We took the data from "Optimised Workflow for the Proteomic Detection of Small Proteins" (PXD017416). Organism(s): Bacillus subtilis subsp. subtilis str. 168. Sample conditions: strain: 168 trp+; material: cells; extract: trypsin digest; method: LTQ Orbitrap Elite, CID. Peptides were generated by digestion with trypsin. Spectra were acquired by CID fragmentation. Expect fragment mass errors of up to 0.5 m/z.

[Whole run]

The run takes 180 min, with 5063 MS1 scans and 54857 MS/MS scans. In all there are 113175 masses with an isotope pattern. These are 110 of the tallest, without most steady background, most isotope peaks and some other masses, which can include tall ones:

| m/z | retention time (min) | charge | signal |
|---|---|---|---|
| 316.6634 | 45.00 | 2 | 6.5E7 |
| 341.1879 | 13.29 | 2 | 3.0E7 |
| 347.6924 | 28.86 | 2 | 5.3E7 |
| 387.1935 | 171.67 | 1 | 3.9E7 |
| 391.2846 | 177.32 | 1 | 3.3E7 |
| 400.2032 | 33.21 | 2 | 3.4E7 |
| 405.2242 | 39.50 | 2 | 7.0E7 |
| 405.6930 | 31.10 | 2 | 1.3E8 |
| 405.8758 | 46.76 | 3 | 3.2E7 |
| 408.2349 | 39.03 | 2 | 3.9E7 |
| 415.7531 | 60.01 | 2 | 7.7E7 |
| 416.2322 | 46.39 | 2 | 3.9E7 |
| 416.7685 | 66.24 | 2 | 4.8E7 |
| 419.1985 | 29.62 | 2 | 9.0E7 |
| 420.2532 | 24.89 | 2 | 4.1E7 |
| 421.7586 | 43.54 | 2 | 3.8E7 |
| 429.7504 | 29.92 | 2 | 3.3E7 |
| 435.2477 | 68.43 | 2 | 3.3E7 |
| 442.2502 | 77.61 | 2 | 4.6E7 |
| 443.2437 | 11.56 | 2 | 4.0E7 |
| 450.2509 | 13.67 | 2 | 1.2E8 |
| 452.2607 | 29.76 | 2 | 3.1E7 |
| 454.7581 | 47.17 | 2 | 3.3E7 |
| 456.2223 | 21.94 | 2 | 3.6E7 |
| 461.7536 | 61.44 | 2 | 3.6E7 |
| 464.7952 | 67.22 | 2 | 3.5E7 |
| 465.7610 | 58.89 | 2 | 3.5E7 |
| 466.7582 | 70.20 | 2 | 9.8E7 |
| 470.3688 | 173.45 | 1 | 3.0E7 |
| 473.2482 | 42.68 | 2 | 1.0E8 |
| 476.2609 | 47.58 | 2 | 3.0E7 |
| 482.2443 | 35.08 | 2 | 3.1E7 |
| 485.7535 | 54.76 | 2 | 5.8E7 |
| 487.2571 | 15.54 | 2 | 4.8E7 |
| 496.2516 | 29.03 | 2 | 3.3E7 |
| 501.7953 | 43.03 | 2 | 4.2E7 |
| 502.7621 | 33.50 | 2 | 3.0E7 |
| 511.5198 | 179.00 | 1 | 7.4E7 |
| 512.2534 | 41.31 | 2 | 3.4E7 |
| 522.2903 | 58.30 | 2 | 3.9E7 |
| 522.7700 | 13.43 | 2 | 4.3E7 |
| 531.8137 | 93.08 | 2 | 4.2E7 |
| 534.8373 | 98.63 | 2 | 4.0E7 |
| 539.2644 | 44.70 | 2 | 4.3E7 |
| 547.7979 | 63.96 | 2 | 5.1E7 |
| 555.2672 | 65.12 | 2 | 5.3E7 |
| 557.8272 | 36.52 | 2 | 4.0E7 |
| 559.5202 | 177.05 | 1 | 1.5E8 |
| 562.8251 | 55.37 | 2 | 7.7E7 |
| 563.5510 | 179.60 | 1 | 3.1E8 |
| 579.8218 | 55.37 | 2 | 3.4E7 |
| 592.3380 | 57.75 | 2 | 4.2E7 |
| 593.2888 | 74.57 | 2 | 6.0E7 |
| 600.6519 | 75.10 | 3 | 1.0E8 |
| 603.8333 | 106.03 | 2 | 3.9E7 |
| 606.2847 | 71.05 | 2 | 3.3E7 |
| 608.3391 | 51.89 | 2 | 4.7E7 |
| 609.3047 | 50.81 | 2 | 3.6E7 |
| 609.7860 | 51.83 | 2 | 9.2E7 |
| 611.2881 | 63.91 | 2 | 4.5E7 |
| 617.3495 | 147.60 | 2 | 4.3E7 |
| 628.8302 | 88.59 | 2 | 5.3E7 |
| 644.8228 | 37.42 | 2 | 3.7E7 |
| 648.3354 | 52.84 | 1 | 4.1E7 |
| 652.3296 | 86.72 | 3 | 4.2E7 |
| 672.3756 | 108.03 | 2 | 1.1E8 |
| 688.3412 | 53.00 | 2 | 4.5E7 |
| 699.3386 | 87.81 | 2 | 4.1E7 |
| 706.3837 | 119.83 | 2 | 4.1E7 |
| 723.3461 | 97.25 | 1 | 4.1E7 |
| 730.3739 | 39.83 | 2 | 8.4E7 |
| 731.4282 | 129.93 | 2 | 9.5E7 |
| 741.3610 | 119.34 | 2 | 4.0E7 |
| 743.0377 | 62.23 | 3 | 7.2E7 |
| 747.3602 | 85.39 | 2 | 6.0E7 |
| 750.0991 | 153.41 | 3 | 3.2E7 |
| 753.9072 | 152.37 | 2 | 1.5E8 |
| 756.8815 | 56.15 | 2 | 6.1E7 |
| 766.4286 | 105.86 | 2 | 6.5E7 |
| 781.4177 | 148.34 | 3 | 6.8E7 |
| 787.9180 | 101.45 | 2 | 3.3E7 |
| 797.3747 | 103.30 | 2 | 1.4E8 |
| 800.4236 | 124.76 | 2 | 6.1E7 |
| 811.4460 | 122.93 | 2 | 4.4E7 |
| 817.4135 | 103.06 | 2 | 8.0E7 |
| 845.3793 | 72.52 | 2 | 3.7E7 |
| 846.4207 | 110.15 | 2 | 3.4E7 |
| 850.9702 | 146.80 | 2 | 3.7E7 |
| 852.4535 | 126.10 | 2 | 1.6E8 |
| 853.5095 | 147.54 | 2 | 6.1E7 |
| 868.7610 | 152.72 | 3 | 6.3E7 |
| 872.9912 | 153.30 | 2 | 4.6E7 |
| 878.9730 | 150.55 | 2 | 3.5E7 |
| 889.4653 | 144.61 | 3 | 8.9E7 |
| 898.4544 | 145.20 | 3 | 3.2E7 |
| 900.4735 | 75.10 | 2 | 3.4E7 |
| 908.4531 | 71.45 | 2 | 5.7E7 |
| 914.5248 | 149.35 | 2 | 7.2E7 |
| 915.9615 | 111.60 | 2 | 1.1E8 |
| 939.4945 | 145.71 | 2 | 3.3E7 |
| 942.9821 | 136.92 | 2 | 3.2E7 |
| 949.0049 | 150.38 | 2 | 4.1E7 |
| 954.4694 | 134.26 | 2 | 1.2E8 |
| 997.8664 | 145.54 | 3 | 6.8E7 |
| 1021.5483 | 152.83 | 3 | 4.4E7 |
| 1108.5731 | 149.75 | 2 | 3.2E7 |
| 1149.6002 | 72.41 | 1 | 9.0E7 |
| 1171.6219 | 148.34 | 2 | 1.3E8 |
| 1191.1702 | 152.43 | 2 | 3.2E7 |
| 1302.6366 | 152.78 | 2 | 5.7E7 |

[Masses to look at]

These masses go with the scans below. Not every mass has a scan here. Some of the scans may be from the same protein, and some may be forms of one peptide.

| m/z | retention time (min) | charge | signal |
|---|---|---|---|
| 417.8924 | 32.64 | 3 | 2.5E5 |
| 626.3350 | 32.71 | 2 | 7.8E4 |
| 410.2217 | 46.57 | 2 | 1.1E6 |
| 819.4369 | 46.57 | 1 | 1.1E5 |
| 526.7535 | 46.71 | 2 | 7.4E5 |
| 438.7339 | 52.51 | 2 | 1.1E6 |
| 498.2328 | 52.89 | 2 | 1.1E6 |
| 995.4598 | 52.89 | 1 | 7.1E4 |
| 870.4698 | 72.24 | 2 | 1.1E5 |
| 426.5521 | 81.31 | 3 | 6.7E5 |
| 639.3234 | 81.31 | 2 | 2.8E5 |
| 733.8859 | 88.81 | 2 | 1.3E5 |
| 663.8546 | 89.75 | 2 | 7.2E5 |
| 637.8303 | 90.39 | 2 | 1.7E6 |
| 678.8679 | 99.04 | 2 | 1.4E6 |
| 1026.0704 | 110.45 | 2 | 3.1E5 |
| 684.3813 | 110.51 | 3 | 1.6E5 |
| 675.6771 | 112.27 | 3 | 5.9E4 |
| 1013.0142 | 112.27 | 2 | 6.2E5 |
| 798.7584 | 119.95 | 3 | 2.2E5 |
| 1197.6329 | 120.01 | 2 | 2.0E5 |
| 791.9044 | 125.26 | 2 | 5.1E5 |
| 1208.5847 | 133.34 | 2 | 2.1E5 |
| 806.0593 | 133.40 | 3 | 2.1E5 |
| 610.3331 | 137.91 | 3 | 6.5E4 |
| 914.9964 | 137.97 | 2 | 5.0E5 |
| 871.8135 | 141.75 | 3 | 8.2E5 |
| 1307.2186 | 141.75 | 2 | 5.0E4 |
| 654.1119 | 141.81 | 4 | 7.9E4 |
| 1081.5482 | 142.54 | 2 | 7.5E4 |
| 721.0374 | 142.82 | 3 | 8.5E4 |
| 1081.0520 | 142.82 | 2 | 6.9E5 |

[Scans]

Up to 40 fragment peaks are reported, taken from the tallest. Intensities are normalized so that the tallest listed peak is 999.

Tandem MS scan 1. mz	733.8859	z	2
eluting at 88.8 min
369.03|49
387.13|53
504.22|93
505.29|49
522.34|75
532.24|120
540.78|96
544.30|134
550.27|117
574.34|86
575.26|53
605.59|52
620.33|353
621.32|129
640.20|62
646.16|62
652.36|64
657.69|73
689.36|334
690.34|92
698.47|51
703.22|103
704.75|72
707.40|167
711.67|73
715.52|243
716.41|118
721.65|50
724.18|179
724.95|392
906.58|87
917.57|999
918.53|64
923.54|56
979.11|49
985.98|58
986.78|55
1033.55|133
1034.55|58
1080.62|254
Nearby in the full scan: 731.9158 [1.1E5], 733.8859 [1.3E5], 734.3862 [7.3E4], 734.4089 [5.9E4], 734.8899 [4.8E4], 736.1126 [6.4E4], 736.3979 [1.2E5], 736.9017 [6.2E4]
Ion assignments: 544.30 = y5 | 707.40 = y6 | 917.57 = y8 | 1080.62 = y9 | 540.78 = y9++ | 387.13 = b4 | 550.27 = b5 | 923.54 = b8 | 532.24 = b5-H2O | 522.34 = a5 | 724.95 = parent-H2O++ | 918.53 = y8 13C
Possible peptides:
- IGTDYPIYGLQAR, probability 90%
From: Dimodular nonribosomal peptide synthase (dhbF, P45745)

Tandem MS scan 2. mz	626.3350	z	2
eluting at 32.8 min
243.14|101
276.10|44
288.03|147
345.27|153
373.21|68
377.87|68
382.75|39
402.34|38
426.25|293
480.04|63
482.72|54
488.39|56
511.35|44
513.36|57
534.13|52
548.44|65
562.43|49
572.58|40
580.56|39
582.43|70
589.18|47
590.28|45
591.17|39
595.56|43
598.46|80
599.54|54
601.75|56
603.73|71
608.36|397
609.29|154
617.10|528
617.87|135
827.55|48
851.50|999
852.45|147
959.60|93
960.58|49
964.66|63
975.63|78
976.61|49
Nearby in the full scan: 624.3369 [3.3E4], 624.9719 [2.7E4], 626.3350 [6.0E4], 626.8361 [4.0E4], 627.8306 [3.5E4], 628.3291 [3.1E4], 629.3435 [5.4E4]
Ion assignments: 276.10 = y2 | 377.87 = y6++ | 851.50 = y7 | 426.25 = y7++ | 964.66 = y8 | 482.72 = y8++ | 548.44 = y9++ | 288.03 = b3 | 959.60 = b9-NH3 | 373.21 = a4 | 852.45 = y7 13C | 960.58 = b9-NH3 13C
Possible peptides:
- GVMIPHQNVTR, probability 99%
From: Dimodular nonribosomal peptide synthase (dhbF, P45745)

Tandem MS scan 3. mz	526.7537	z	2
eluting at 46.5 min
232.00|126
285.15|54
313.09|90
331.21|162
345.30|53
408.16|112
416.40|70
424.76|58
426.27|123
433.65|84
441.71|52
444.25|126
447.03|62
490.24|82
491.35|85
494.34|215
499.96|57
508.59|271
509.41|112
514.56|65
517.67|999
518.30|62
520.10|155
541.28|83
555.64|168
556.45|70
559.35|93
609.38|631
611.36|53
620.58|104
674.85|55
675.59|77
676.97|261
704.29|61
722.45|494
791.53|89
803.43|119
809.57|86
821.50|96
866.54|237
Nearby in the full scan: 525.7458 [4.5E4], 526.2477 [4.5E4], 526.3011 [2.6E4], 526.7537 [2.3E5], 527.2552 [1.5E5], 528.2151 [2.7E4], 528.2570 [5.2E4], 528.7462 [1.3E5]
Ion assignments: 494.34 = y4 | 609.38 = y5 | 722.45 = y6 | 809.57 = y7 | 866.54 = y8 | 491.35 = y9++ | 444.25 = b5 | 559.35 = b6 | 821.50 = b8 | 791.53 = y7-H2O | 424.76 = y8-H2O++ | 426.27 = b5-H2O | 541.28 = b6-H2O | 704.29 = b7-H2O | 803.43 = b8-H2O | 331.21 = b4 or y3 | 517.67 = parent-H2O++
Possible peptides:
- ADGSLDYVGR, probability 99%
From: Dimodular nonribosomal peptide synthase (dhbF, P45745)

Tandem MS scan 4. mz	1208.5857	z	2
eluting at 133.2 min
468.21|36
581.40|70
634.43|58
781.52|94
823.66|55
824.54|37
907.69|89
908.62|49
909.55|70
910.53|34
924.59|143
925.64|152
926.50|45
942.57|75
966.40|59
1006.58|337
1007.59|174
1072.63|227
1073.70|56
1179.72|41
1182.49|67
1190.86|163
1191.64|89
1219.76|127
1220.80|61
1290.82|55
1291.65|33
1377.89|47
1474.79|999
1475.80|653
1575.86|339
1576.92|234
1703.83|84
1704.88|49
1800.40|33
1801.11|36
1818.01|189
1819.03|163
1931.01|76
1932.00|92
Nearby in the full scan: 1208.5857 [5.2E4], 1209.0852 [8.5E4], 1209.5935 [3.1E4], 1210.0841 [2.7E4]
Ion assignments: 634.43 = y5 | 781.52 = y6 | 909.55 = y7 | 1072.63 = y8 | 1219.76 = y9 | 1290.82 = y10 | 1377.89 = y11 | 1474.79 = y12 | 1575.86 = y13 | 1703.83 = y14 | 1818.01 = y15 | 1931.01 = y16 | 942.57 = b9 | 1006.58 = y17-H2O++ | 581.40 = b6-H2O | 823.66 = b8-H2O | 924.59 = b9-H2O | 925.64 = b9-NH3 | 1179.72 = b12-H2O | 910.53 = y7 13C | 926.50 = b9-NH3 13C | 1073.70 = y8 13C | 1220.80 = y9 13C | 1291.65 = y10 13C | 1475.80 = y12 13C | 1576.92 = y13 13C | 1704.88 = y14 13C | 1819.03 = y15 13C | 1932.00 = y16 13C
Possible peptides:
- EGVTVLNQTPSAFYQFMQAER, probability 99%
From: Dimodular nonribosomal peptide synthase (dhbF, P45745)

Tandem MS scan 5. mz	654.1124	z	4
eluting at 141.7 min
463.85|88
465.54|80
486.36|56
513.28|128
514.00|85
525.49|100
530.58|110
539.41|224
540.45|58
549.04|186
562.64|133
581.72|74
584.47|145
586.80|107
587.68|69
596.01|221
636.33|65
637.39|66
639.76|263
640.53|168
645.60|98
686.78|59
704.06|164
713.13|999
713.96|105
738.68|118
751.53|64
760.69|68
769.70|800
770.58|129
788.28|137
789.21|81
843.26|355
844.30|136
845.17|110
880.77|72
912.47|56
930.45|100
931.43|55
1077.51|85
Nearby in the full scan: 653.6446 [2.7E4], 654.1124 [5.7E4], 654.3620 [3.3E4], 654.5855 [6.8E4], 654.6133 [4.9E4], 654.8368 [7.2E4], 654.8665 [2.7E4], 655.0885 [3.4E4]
Ion assignments: 486.36 = y4 | 738.68 = y13++ | 788.28 = y14++ | 539.41 = y5-H2O | 637.39 = b6-H2O
Possible peptides:
- IELGEIEAALVQHPQLEDAAVIVR, probability 60%
From: Dimodular nonribosomal peptide synthase (dhbF, P45745), if the peptide is right

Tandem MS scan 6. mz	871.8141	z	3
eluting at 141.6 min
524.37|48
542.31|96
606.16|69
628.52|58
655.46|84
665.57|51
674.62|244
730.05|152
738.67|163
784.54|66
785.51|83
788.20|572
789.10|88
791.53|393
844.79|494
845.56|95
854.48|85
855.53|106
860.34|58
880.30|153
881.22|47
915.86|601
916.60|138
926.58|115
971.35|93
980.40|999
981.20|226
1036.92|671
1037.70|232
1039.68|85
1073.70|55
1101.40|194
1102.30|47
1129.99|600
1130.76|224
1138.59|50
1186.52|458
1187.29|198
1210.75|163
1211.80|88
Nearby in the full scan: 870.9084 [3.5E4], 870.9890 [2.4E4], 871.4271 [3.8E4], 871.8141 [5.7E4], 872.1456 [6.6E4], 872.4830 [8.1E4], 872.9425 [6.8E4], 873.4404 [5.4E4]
Ion assignments: 628.52 = y6 | 1210.75 = y11 | 606.16 = y11++ | 674.62 = y12++ | 738.67 = y13++ | 788.20 = y14++ | 844.79 = y15++ | 880.30 = y16++ | 915.86 = y17++ | 980.40 = y18++ | 1036.92 = y19++ | 1101.40 = y20++ | 1129.99 = y21++ | 1186.52 = y22++ | 791.53 = y22+++ | 542.31 = b5 | 655.46 = b6 | 784.54 = b7 | 855.53 = b8 | 926.58 = b9 | 1039.68 = b10 | 1138.59 = b11 | 854.48 = y8-H2O | 665.57 = y12-H2O++ | 524.37 = b5-H2O | 1211.80 = y11 13C
Possible peptides:
- IELGEIEAALVQHPQLEDAAVIVR, probability 99%
From: Dimodular nonribosomal peptide synthase (dhbF, P45745)

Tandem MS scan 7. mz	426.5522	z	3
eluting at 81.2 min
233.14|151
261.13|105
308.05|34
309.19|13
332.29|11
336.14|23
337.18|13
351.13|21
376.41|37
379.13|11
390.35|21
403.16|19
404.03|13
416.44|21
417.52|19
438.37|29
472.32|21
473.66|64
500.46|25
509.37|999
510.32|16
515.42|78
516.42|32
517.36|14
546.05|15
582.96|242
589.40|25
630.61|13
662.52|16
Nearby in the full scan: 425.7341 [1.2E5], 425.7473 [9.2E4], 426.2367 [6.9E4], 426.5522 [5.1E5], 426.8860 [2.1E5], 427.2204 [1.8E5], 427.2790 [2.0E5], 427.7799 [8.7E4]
Ion assignments: 438.37 = y6++ | 473.66 = y7++ | 509.37 = y8++ | 582.96 = y9++ | 261.13 = b2 | 233.14 = a2
Possible peptides:
- LFAATEHWFR, probability 90%
From: Dimodular nonribosomal peptide synthase (dhbF, P45745)

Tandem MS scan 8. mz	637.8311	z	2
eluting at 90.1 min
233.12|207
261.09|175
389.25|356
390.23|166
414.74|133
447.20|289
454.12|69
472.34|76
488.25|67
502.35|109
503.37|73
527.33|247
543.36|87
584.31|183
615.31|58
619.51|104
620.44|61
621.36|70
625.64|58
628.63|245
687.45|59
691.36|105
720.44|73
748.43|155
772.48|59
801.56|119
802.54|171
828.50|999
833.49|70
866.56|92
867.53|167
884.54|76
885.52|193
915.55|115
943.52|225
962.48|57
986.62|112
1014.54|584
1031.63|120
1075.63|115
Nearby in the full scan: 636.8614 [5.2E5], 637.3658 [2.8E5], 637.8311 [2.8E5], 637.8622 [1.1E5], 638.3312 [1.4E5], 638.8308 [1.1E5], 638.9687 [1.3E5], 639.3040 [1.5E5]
Ion assignments: 527.33 = y5 | 584.31 = y6 | 828.50 = y8 | 414.74 = y8++ | 943.52 = y9 | 472.34 = y9++ | 1014.54 = y10 | 261.09 = b2 | 447.20 = b4 | 691.36 = b6 | 748.43 = b7 | 233.12 = a2 | 720.44 = a7
Possible peptides:
- FIADPFGPPGTR, probability 90%
From: Dimodular nonribosomal peptide synthase (dhbF, P45745)

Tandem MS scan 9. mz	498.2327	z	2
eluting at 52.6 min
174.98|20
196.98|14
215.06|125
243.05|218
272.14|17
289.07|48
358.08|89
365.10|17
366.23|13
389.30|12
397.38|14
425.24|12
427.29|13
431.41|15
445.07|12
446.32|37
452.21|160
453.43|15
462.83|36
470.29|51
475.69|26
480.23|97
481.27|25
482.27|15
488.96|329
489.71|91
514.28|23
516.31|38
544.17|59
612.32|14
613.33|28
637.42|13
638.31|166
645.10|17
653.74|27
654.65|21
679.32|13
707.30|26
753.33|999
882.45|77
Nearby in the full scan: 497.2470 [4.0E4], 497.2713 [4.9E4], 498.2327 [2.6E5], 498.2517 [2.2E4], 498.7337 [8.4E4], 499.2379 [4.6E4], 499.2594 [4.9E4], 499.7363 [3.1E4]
Ion assignments: 289.07 = y2 | 452.21 = y3 | 638.31 = y4 | 753.33 = y5 | 882.45 = y6 | 243.05 = b2 | 358.08 = b3 | 544.17 = b4 | 707.30 = b5 | 215.06 = a2 | 488.96 = parent-H2O++
Possible peptides:
- LEDWYNR, probability 99%
From: Dimodular nonribosomal peptide synthase (dhbF, P45745)

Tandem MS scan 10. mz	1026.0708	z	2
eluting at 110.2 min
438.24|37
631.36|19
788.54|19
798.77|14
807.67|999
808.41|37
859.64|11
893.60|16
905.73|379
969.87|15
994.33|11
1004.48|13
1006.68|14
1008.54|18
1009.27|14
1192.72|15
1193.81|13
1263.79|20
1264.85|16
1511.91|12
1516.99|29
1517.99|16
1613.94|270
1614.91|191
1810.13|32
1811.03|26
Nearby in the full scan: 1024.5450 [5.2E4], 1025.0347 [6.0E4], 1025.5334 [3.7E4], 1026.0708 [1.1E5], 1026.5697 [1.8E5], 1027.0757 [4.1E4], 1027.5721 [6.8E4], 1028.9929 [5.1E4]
Ion assignments: 631.36 = y7 | 893.60 = y9 | 1516.99 = y16 | 1613.94 = y17 | 807.67 = y17++ | 1810.13 = y19 | 905.73 = y19++ | 438.24 = b4 | 788.54 = b8 | 859.64 = b9 | 1517.99 = y16 13C | 1614.91 = y17 13C | 1811.03 = y19 13C
Possible peptides:
- LQPVPPGVAGELYVSGAGLAR, probability 90%
From: Dimodular nonribosomal peptide synthase (dhbF, P45745)

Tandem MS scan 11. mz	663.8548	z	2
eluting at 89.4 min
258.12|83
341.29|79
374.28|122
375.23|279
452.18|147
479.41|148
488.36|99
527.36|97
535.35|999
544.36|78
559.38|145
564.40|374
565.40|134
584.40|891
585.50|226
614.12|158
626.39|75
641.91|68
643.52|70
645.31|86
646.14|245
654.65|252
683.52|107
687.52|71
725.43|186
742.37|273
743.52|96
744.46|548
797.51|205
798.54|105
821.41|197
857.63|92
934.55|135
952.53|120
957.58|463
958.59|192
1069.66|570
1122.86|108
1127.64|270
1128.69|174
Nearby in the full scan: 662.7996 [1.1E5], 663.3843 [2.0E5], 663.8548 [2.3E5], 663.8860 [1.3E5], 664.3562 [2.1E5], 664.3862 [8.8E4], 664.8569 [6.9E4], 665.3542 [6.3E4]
Ion assignments: 375.23 = y3 | 488.36 = y4 | 559.38 = y5 | 687.52 = y6 | 744.46 = y7 | 857.63 = y8 | 1069.66 = y10 | 535.35 = y10++ | 258.12 = b2 | 952.53 = b9 | 452.18 = b4-H2O | 821.41 = b8-H2O | 934.55 = b9-H2O
Possible peptides:
- EQPDLGQALSLR, probability 99%
From: Dimodular nonribosomal peptide synthase (dhbF, P45745)

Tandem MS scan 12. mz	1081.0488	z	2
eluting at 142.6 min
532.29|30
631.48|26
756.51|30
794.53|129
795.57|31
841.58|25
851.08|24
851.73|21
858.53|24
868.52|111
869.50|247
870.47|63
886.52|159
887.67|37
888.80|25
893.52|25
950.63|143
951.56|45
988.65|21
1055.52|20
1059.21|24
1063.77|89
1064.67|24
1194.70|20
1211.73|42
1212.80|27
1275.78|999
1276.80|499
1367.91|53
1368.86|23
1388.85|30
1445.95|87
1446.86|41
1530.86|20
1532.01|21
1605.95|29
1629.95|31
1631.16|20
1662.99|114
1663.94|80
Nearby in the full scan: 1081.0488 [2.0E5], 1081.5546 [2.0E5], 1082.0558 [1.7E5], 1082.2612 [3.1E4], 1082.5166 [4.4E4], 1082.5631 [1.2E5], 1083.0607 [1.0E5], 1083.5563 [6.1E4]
Ion assignments: 532.29 = y4 | 631.48 = y5 | 794.53 = y6 | 893.52 = y7 | 950.63 = y8 | 1063.77 = y9 | 1275.78 = y11 | 1388.85 = y12 | 1445.95 = y13 | 1605.95 = y14 | 1662.99 = y15 | 988.65 = y18++ | 886.52 = b9 | 1211.73 = b12 | 1367.91 = b14 | 1530.86 = b15 | 1629.95 = b16 | 756.51 = b8-NH3 | 868.52 = b9-H2O | 869.50 = b9-NH3 | 1194.70 = b12-NH3 | 858.53 = a9 | 795.57 = y6 13C | 870.47 = b9-NH3 13C | 887.67 = b9 13C | 951.56 = y8 13C | 1064.67 = y9 13C | 1212.80 = b12 13C | 1276.80 = y11 13C | 1368.86 = b14 13C | 1446.86 = y13 13C | 1532.01 = b15 13C | 1663.94 = y15 13C
Possible peptides:
- ANSLIGC(+57.02)GIPDLGVYVLDER, probability 99%
From: Dimodular nonribosomal peptide synthase (dhbF, P45745)

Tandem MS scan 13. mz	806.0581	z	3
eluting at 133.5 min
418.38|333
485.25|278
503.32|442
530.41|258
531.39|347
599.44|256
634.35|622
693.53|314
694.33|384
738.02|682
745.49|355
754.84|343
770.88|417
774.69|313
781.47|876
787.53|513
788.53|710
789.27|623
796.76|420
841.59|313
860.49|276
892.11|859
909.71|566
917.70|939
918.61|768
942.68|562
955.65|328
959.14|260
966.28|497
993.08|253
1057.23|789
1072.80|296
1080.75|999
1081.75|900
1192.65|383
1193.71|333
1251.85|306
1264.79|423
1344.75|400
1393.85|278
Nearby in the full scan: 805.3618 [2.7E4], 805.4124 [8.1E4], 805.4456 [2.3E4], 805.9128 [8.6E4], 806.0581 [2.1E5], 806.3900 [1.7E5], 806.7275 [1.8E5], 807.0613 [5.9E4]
Same neutral mass as scan 4, in a different charge state and at about the same time. Shared peaks include that scan's b9, y5 and y6.
Ion assignments: 503.32 = y4 | 634.35 = y5 | 781.47 = y6 | 738.02 = y12++ | 788.53 = y13++ | 909.71 = y15++ | 966.28 = y16++ | 599.44 = b6 | 841.59 = b8 | 942.68 = b9 | 1344.75 = b13 | 754.84 = b14++ | 892.11 = b16++ | 1057.23 = b19++ | 485.25 = y4-H2O | 745.49 = b14-H2O++
Possible peptides:
- EGVTVLNQTPSAFYQFMQAER, probability 90%
From: Dimodular nonribosomal peptide synthase (dhbF, P45745)

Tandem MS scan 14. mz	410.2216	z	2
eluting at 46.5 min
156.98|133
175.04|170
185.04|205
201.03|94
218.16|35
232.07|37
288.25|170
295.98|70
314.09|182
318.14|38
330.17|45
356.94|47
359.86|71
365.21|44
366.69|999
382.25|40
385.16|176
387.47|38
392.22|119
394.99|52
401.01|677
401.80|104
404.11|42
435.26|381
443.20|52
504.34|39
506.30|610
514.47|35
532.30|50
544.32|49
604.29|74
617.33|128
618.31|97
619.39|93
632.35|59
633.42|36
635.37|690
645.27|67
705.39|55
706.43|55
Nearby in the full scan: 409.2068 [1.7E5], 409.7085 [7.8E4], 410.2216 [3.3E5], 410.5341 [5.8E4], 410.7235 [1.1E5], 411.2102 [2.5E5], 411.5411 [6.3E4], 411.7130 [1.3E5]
Ion assignments: 175.04 = y1 | 288.25 = y2 | 435.26 = y3 | 506.30 = y4 | 635.37 = y5 | 318.14 = y5++ | 366.69 = y6++ | 185.04 = b2 | 314.09 = b3 | 385.16 = b4 | 532.30 = b5 | 645.27 = b6 | 156.98 = a2 or y1-H2O | 617.33 = y5-H2O or a6 | 401.01 = parent-H2O++
Possible peptides:
- SPEAFLR, probability 99%
From: Dimodular nonribosomal peptide synthase (dhbF, P45745)

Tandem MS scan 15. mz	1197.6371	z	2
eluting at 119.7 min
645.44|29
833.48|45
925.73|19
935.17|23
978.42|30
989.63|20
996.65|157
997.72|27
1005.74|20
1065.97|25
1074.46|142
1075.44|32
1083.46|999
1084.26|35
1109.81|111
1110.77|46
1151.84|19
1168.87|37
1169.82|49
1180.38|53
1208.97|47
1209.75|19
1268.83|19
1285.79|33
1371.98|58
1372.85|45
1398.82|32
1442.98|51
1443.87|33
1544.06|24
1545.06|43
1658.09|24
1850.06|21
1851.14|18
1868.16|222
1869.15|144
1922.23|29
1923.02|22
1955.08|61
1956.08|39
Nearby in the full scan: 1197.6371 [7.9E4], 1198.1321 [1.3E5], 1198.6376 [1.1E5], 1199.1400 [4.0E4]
Ion assignments: 645.44 = y7 | 996.65 = y10 | 1109.81 = y11 | 1208.97 = y12 | 1371.98 = y13 | 1442.98 = y14 | 1658.09 = y16 | 1868.16 = y18 | 1955.08 = y19 | 1083.46 = y21++ | 1285.79 = b12 | 1398.82 = b13 | 1850.06 = y18-H2O | 1074.46 = y21-H2O++ | 1005.74 = b10-H2O | 1168.87 = b11-H2O | 1169.82 = b11-NH3 | 1268.83 = b12-NH3 | 1545.06 = b14-NH3 | 997.72 = y10 13C | 1110.77 = y11 13C | 1372.85 = y13 13C | 1443.87 = y14 13C | 1869.15 = y18 13C | 1956.08 = y19 13C
Possible peptides:
- TQPLSPLNTAYVIYTSGSTGVPK, probability 99%
From: Dimodular nonribosomal peptide synthase (dhbF, P45745)

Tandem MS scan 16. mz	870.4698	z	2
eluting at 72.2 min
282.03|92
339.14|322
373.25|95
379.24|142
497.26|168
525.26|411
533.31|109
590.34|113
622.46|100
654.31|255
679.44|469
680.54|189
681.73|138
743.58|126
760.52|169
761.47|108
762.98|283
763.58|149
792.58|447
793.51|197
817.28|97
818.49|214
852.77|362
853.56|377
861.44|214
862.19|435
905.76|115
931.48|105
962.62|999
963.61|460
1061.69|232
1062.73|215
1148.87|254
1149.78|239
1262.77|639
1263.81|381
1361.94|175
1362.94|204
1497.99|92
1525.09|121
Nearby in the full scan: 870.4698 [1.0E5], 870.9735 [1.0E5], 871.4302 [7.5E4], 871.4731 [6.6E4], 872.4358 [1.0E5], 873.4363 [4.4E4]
Ion assignments: 622.46 = y5 | 792.58 = y7 | 905.76 = y8 | 962.62 = y9 | 1148.87 = y11 | 1262.77 = y12 | 1361.94 = y13 | 1525.09 = y14 | 762.98 = y14++ | 379.24 = b3 | 760.52 = b7-H2O | 818.49 = b8-NH3 | 931.48 = b9-NH3 | 679.44 = y6 or b6 | 1061.69 = b10 or y10 | 861.44 = parent-H2O++ | 793.51 = y7 13C | 963.61 = y9 13C | 1263.81 = y12 13C
Possible peptides:
- NTYVNSVGILGSYKPK, probability 99%
From: Dimodular nonribosomal peptide synthase (dhbF, P45745)

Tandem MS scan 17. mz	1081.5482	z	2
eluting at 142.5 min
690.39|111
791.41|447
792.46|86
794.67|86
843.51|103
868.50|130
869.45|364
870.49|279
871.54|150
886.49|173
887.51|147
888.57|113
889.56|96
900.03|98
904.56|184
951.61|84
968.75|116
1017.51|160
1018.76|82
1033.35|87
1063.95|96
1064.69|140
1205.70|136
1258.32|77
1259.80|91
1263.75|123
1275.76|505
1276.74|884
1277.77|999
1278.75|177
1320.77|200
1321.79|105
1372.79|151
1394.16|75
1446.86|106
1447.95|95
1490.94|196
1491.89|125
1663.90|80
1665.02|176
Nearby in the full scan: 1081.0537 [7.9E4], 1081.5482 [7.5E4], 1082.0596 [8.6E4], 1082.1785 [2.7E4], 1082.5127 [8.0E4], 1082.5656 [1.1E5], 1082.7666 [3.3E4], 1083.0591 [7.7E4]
Ion assignments: no assignments
Possible peptides: none found

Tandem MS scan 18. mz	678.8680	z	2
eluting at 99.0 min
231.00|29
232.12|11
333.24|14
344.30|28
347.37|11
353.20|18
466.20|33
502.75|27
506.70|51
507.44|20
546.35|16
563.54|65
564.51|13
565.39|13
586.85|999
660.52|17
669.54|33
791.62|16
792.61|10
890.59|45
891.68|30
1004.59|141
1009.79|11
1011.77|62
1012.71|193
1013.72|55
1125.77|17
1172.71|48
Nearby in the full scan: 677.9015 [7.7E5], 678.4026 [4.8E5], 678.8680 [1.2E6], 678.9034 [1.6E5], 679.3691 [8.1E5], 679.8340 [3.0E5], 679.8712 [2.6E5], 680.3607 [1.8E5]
Ion assignments: 333.24 = y3 | 1004.59 = y10 | 502.75 = y10++ | 1172.71 = y12 | 586.85 = y12++ | 565.39 = b6 | 890.59 = y9-NH3 | 891.68 = y9-NH3 13C
Possible peptides:
- ALPAPDFAAAVTGR, probability 90%
From: Dimodular nonribosomal peptide synthase (dhbF, P45745)

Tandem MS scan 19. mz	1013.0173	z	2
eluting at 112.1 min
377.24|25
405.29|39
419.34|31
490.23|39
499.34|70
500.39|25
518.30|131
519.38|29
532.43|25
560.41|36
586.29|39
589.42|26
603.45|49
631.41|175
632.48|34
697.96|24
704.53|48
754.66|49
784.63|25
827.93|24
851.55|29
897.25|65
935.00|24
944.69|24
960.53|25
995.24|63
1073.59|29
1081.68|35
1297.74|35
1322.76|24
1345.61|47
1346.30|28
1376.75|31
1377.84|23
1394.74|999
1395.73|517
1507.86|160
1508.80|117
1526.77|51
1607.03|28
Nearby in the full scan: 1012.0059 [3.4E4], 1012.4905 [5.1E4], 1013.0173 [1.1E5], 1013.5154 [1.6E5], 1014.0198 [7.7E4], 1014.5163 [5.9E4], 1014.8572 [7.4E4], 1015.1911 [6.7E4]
Ion assignments: 589.42 = y5 | 704.53 = y6 | 851.55 = y7 | 1081.68 = y9 | 1297.74 = y11 | 1394.74 = y12 | 697.96 = y12++ | 1507.86 = y13 | 754.66 = y13++ | 1607.03 = y14 | 419.34 = b4 | 518.30 = b5 | 631.41 = b6 | 944.69 = b9 | 1073.59 = b10 | 1376.75 = y12-H2O | 603.45 = a6 | 519.38 = b5 13C | 632.48 = b6 13C | 1395.73 = y12 13C | 1508.80 = y13 13C
Possible peptides:
- LAAYVIPSEETFDTAELR, probability 99%
From: Dimodular nonribosomal peptide synthase (dhbF, P45745)

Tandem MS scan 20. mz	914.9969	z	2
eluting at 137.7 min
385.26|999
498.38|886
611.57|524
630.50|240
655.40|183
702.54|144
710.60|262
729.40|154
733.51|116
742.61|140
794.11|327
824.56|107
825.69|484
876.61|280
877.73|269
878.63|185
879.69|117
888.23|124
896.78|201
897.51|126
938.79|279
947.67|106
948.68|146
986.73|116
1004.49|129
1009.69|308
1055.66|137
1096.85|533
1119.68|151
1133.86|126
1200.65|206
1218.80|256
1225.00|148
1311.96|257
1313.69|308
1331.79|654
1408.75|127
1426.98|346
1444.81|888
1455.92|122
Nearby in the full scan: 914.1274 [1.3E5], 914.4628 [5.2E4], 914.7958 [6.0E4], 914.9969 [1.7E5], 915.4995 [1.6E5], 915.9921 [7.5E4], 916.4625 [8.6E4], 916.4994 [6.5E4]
Ion assignments: 385.26 = y3 | 498.38 = y4 | 611.57 = y5 | 710.60 = y6 | 825.69 = y7 | 938.79 = y8 | 1009.69 = y9 | 1096.85 = y10 | 1225.00 = y11 | 1311.96 = y12 | 1455.92 = y14 | 794.11 = y15++ | 733.51 = b7 | 1004.49 = b10 | 1119.68 = b11 | 1218.80 = b12 | 1331.79 = b13 | 1444.81 = b14 | 1200.65 = b12-H2O | 1313.69 = b13-H2O
Possible peptides:
- LEMGSSQSALDVLLPLR, probability 99%
From: Dimodular nonribosomal peptide synthase (dhbF, P45745)

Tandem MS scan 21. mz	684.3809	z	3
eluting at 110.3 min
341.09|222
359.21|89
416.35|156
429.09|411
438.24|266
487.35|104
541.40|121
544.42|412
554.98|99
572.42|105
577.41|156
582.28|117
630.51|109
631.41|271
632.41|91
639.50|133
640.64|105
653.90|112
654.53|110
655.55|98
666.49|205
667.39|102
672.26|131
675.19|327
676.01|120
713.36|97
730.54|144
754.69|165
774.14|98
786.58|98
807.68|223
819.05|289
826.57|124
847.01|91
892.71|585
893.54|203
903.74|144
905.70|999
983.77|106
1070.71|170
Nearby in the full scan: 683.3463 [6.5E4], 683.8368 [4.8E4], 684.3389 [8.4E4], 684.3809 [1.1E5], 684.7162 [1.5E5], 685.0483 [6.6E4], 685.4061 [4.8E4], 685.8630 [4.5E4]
The same neutral mass as scan 10, in a different charge state and at about the same time. Recurring here: that scan's b4, y7, y9, y17++ and y19++.
Ion assignments: 359.21 = y3 | 416.35 = y4 | 487.35 = y5 | 544.42 = y6 | 631.41 = y7 | 730.54 = y8 | 893.54 = y9 | 807.68 = y17++ | 905.70 = y19++ | 438.24 = b4 | 754.69 = b15++ | 847.01 = b18++ | 903.74 = b19++ | 774.14 = b16-H2O++
Possible peptides:
- LQPVPPGVAGELYVSGAGLAR, probability 99%
From: Dimodular nonribosomal peptide synthase (dhbF, P45745)

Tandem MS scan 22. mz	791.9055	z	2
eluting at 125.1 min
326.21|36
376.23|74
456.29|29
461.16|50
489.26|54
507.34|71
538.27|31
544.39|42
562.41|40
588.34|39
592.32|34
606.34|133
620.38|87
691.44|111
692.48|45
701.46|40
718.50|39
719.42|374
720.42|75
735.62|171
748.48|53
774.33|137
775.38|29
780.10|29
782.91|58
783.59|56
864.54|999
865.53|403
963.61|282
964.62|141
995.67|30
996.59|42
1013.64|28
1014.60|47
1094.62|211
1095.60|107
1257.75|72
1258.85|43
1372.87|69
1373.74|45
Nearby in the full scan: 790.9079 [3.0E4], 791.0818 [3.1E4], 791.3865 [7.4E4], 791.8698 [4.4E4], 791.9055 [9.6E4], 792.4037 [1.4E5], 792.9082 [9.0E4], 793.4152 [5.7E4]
Ion assignments: 864.54 = y8 | 963.61 = y9 | 1094.62 = y10 | 1257.75 = y11 | 1372.87 = y12 | 735.62 = y13++ | 326.21 = b3 | 489.26 = b4 | 620.38 = b5 | 719.42 = b6 | 701.46 = b6-H2O | 592.32 = a5 | 691.44 = a6 | 782.91 = parent-H2O++ | 720.42 = b6 13C | 865.53 = y8 13C | 964.62 = y9 13C | 1095.60 = y10 13C | 1258.85 = y11 13C | 1373.74 = y12 13C
Possible peptides:
- LPDYMVPAAFVTMK, probability 90%
From: Dimodular nonribosomal peptide synthase (dhbF, P45745)

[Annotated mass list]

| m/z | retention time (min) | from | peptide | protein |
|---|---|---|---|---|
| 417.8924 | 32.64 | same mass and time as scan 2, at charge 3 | GVMIPHQNVTR | dhbF |
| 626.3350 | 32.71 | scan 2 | GVMIPHQNVTR | dhbF |
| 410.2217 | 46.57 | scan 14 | SPEAFLR | dhbF |
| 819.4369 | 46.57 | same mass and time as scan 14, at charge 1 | SPEAFLR | dhbF |
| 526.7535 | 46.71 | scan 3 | ADGSLDYVGR | dhbF |
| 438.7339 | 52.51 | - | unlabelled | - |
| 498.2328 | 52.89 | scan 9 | LEDWYNR | dhbF |
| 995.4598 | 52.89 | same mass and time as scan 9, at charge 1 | LEDWYNR | dhbF |
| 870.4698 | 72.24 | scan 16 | NTYVNSVGILGSYKPK | dhbF |
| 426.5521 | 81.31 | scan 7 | LFAATEHWFR | dhbF |
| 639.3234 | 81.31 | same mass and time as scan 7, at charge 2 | LFAATEHWFR | dhbF |
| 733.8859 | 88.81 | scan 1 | IGTDYPIYGLQAR | dhbF |
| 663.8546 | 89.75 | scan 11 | EQPDLGQALSLR | dhbF |
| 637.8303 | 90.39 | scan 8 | FIADPFGPPGTR | dhbF |
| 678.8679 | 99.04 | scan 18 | ALPAPDFAAAVTGR | dhbF |
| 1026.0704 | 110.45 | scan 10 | LQPVPPGVAGELYVSGAGLAR | dhbF |
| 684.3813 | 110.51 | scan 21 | LQPVPPGVAGELYVSGAGLAR | dhbF |
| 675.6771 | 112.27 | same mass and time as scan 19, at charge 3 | LAAYVIPSEETFDTAELR | dhbF |
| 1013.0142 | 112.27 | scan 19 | LAAYVIPSEETFDTAELR | dhbF |
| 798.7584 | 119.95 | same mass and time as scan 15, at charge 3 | TQPLSPLNTAYVIYTSGSTGVPK | dhbF |
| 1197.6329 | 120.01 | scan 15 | TQPLSPLNTAYVIYTSGSTGVPK | dhbF |
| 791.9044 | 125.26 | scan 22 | LPDYMVPAAFVTMK | dhbF |
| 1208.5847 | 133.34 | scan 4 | EGVTVLNQTPSAFYQFMQAER | dhbF |
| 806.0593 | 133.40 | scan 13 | EGVTVLNQTPSAFYQFMQAER | dhbF |
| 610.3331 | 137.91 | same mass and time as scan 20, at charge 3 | LEMGSSQSALDVLLPLR | dhbF |
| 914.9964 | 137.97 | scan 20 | LEMGSSQSALDVLLPLR | dhbF |
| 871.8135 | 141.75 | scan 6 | IELGEIEAALVQHPQLEDAAVIVR | dhbF |
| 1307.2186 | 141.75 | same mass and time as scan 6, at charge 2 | IELGEIEAALVQHPQLEDAAVIVR | dhbF |
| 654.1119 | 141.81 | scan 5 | IELGEIEAALVQHPQLEDAAVIVR (uncertain) | dhbF, if the peptide is right |
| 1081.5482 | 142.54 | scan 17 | unlabelled | - |
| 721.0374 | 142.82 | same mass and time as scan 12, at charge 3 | ANSLIGC(+57.02)GIPDLGVYVLDER | dhbF |
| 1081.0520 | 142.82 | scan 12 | ANSLIGC(+57.02)GIPDLGVYVLDER | dhbF |

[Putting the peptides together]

- Scans 1, 2, 3, 4, 6, 7, 8, 9, 10, 11, 12, 13, 14, 15, 16, 18, 19, 20, 21 and 22: 18 peptides of Dimodular nonribosomal peptide synthase (dhbF, P45745). These scans cover residues 1659-1702, 1744-1750, 1755-1787, 1801-1807, 1842-1882, 1895-1906, 1918-1927, 1939-1962, 1971-1988, 1995-2008, 2022-2035, 2107-2123, 2151-2163 and 2295-2310 of its 2378 residues. Scan 5 may belong here too.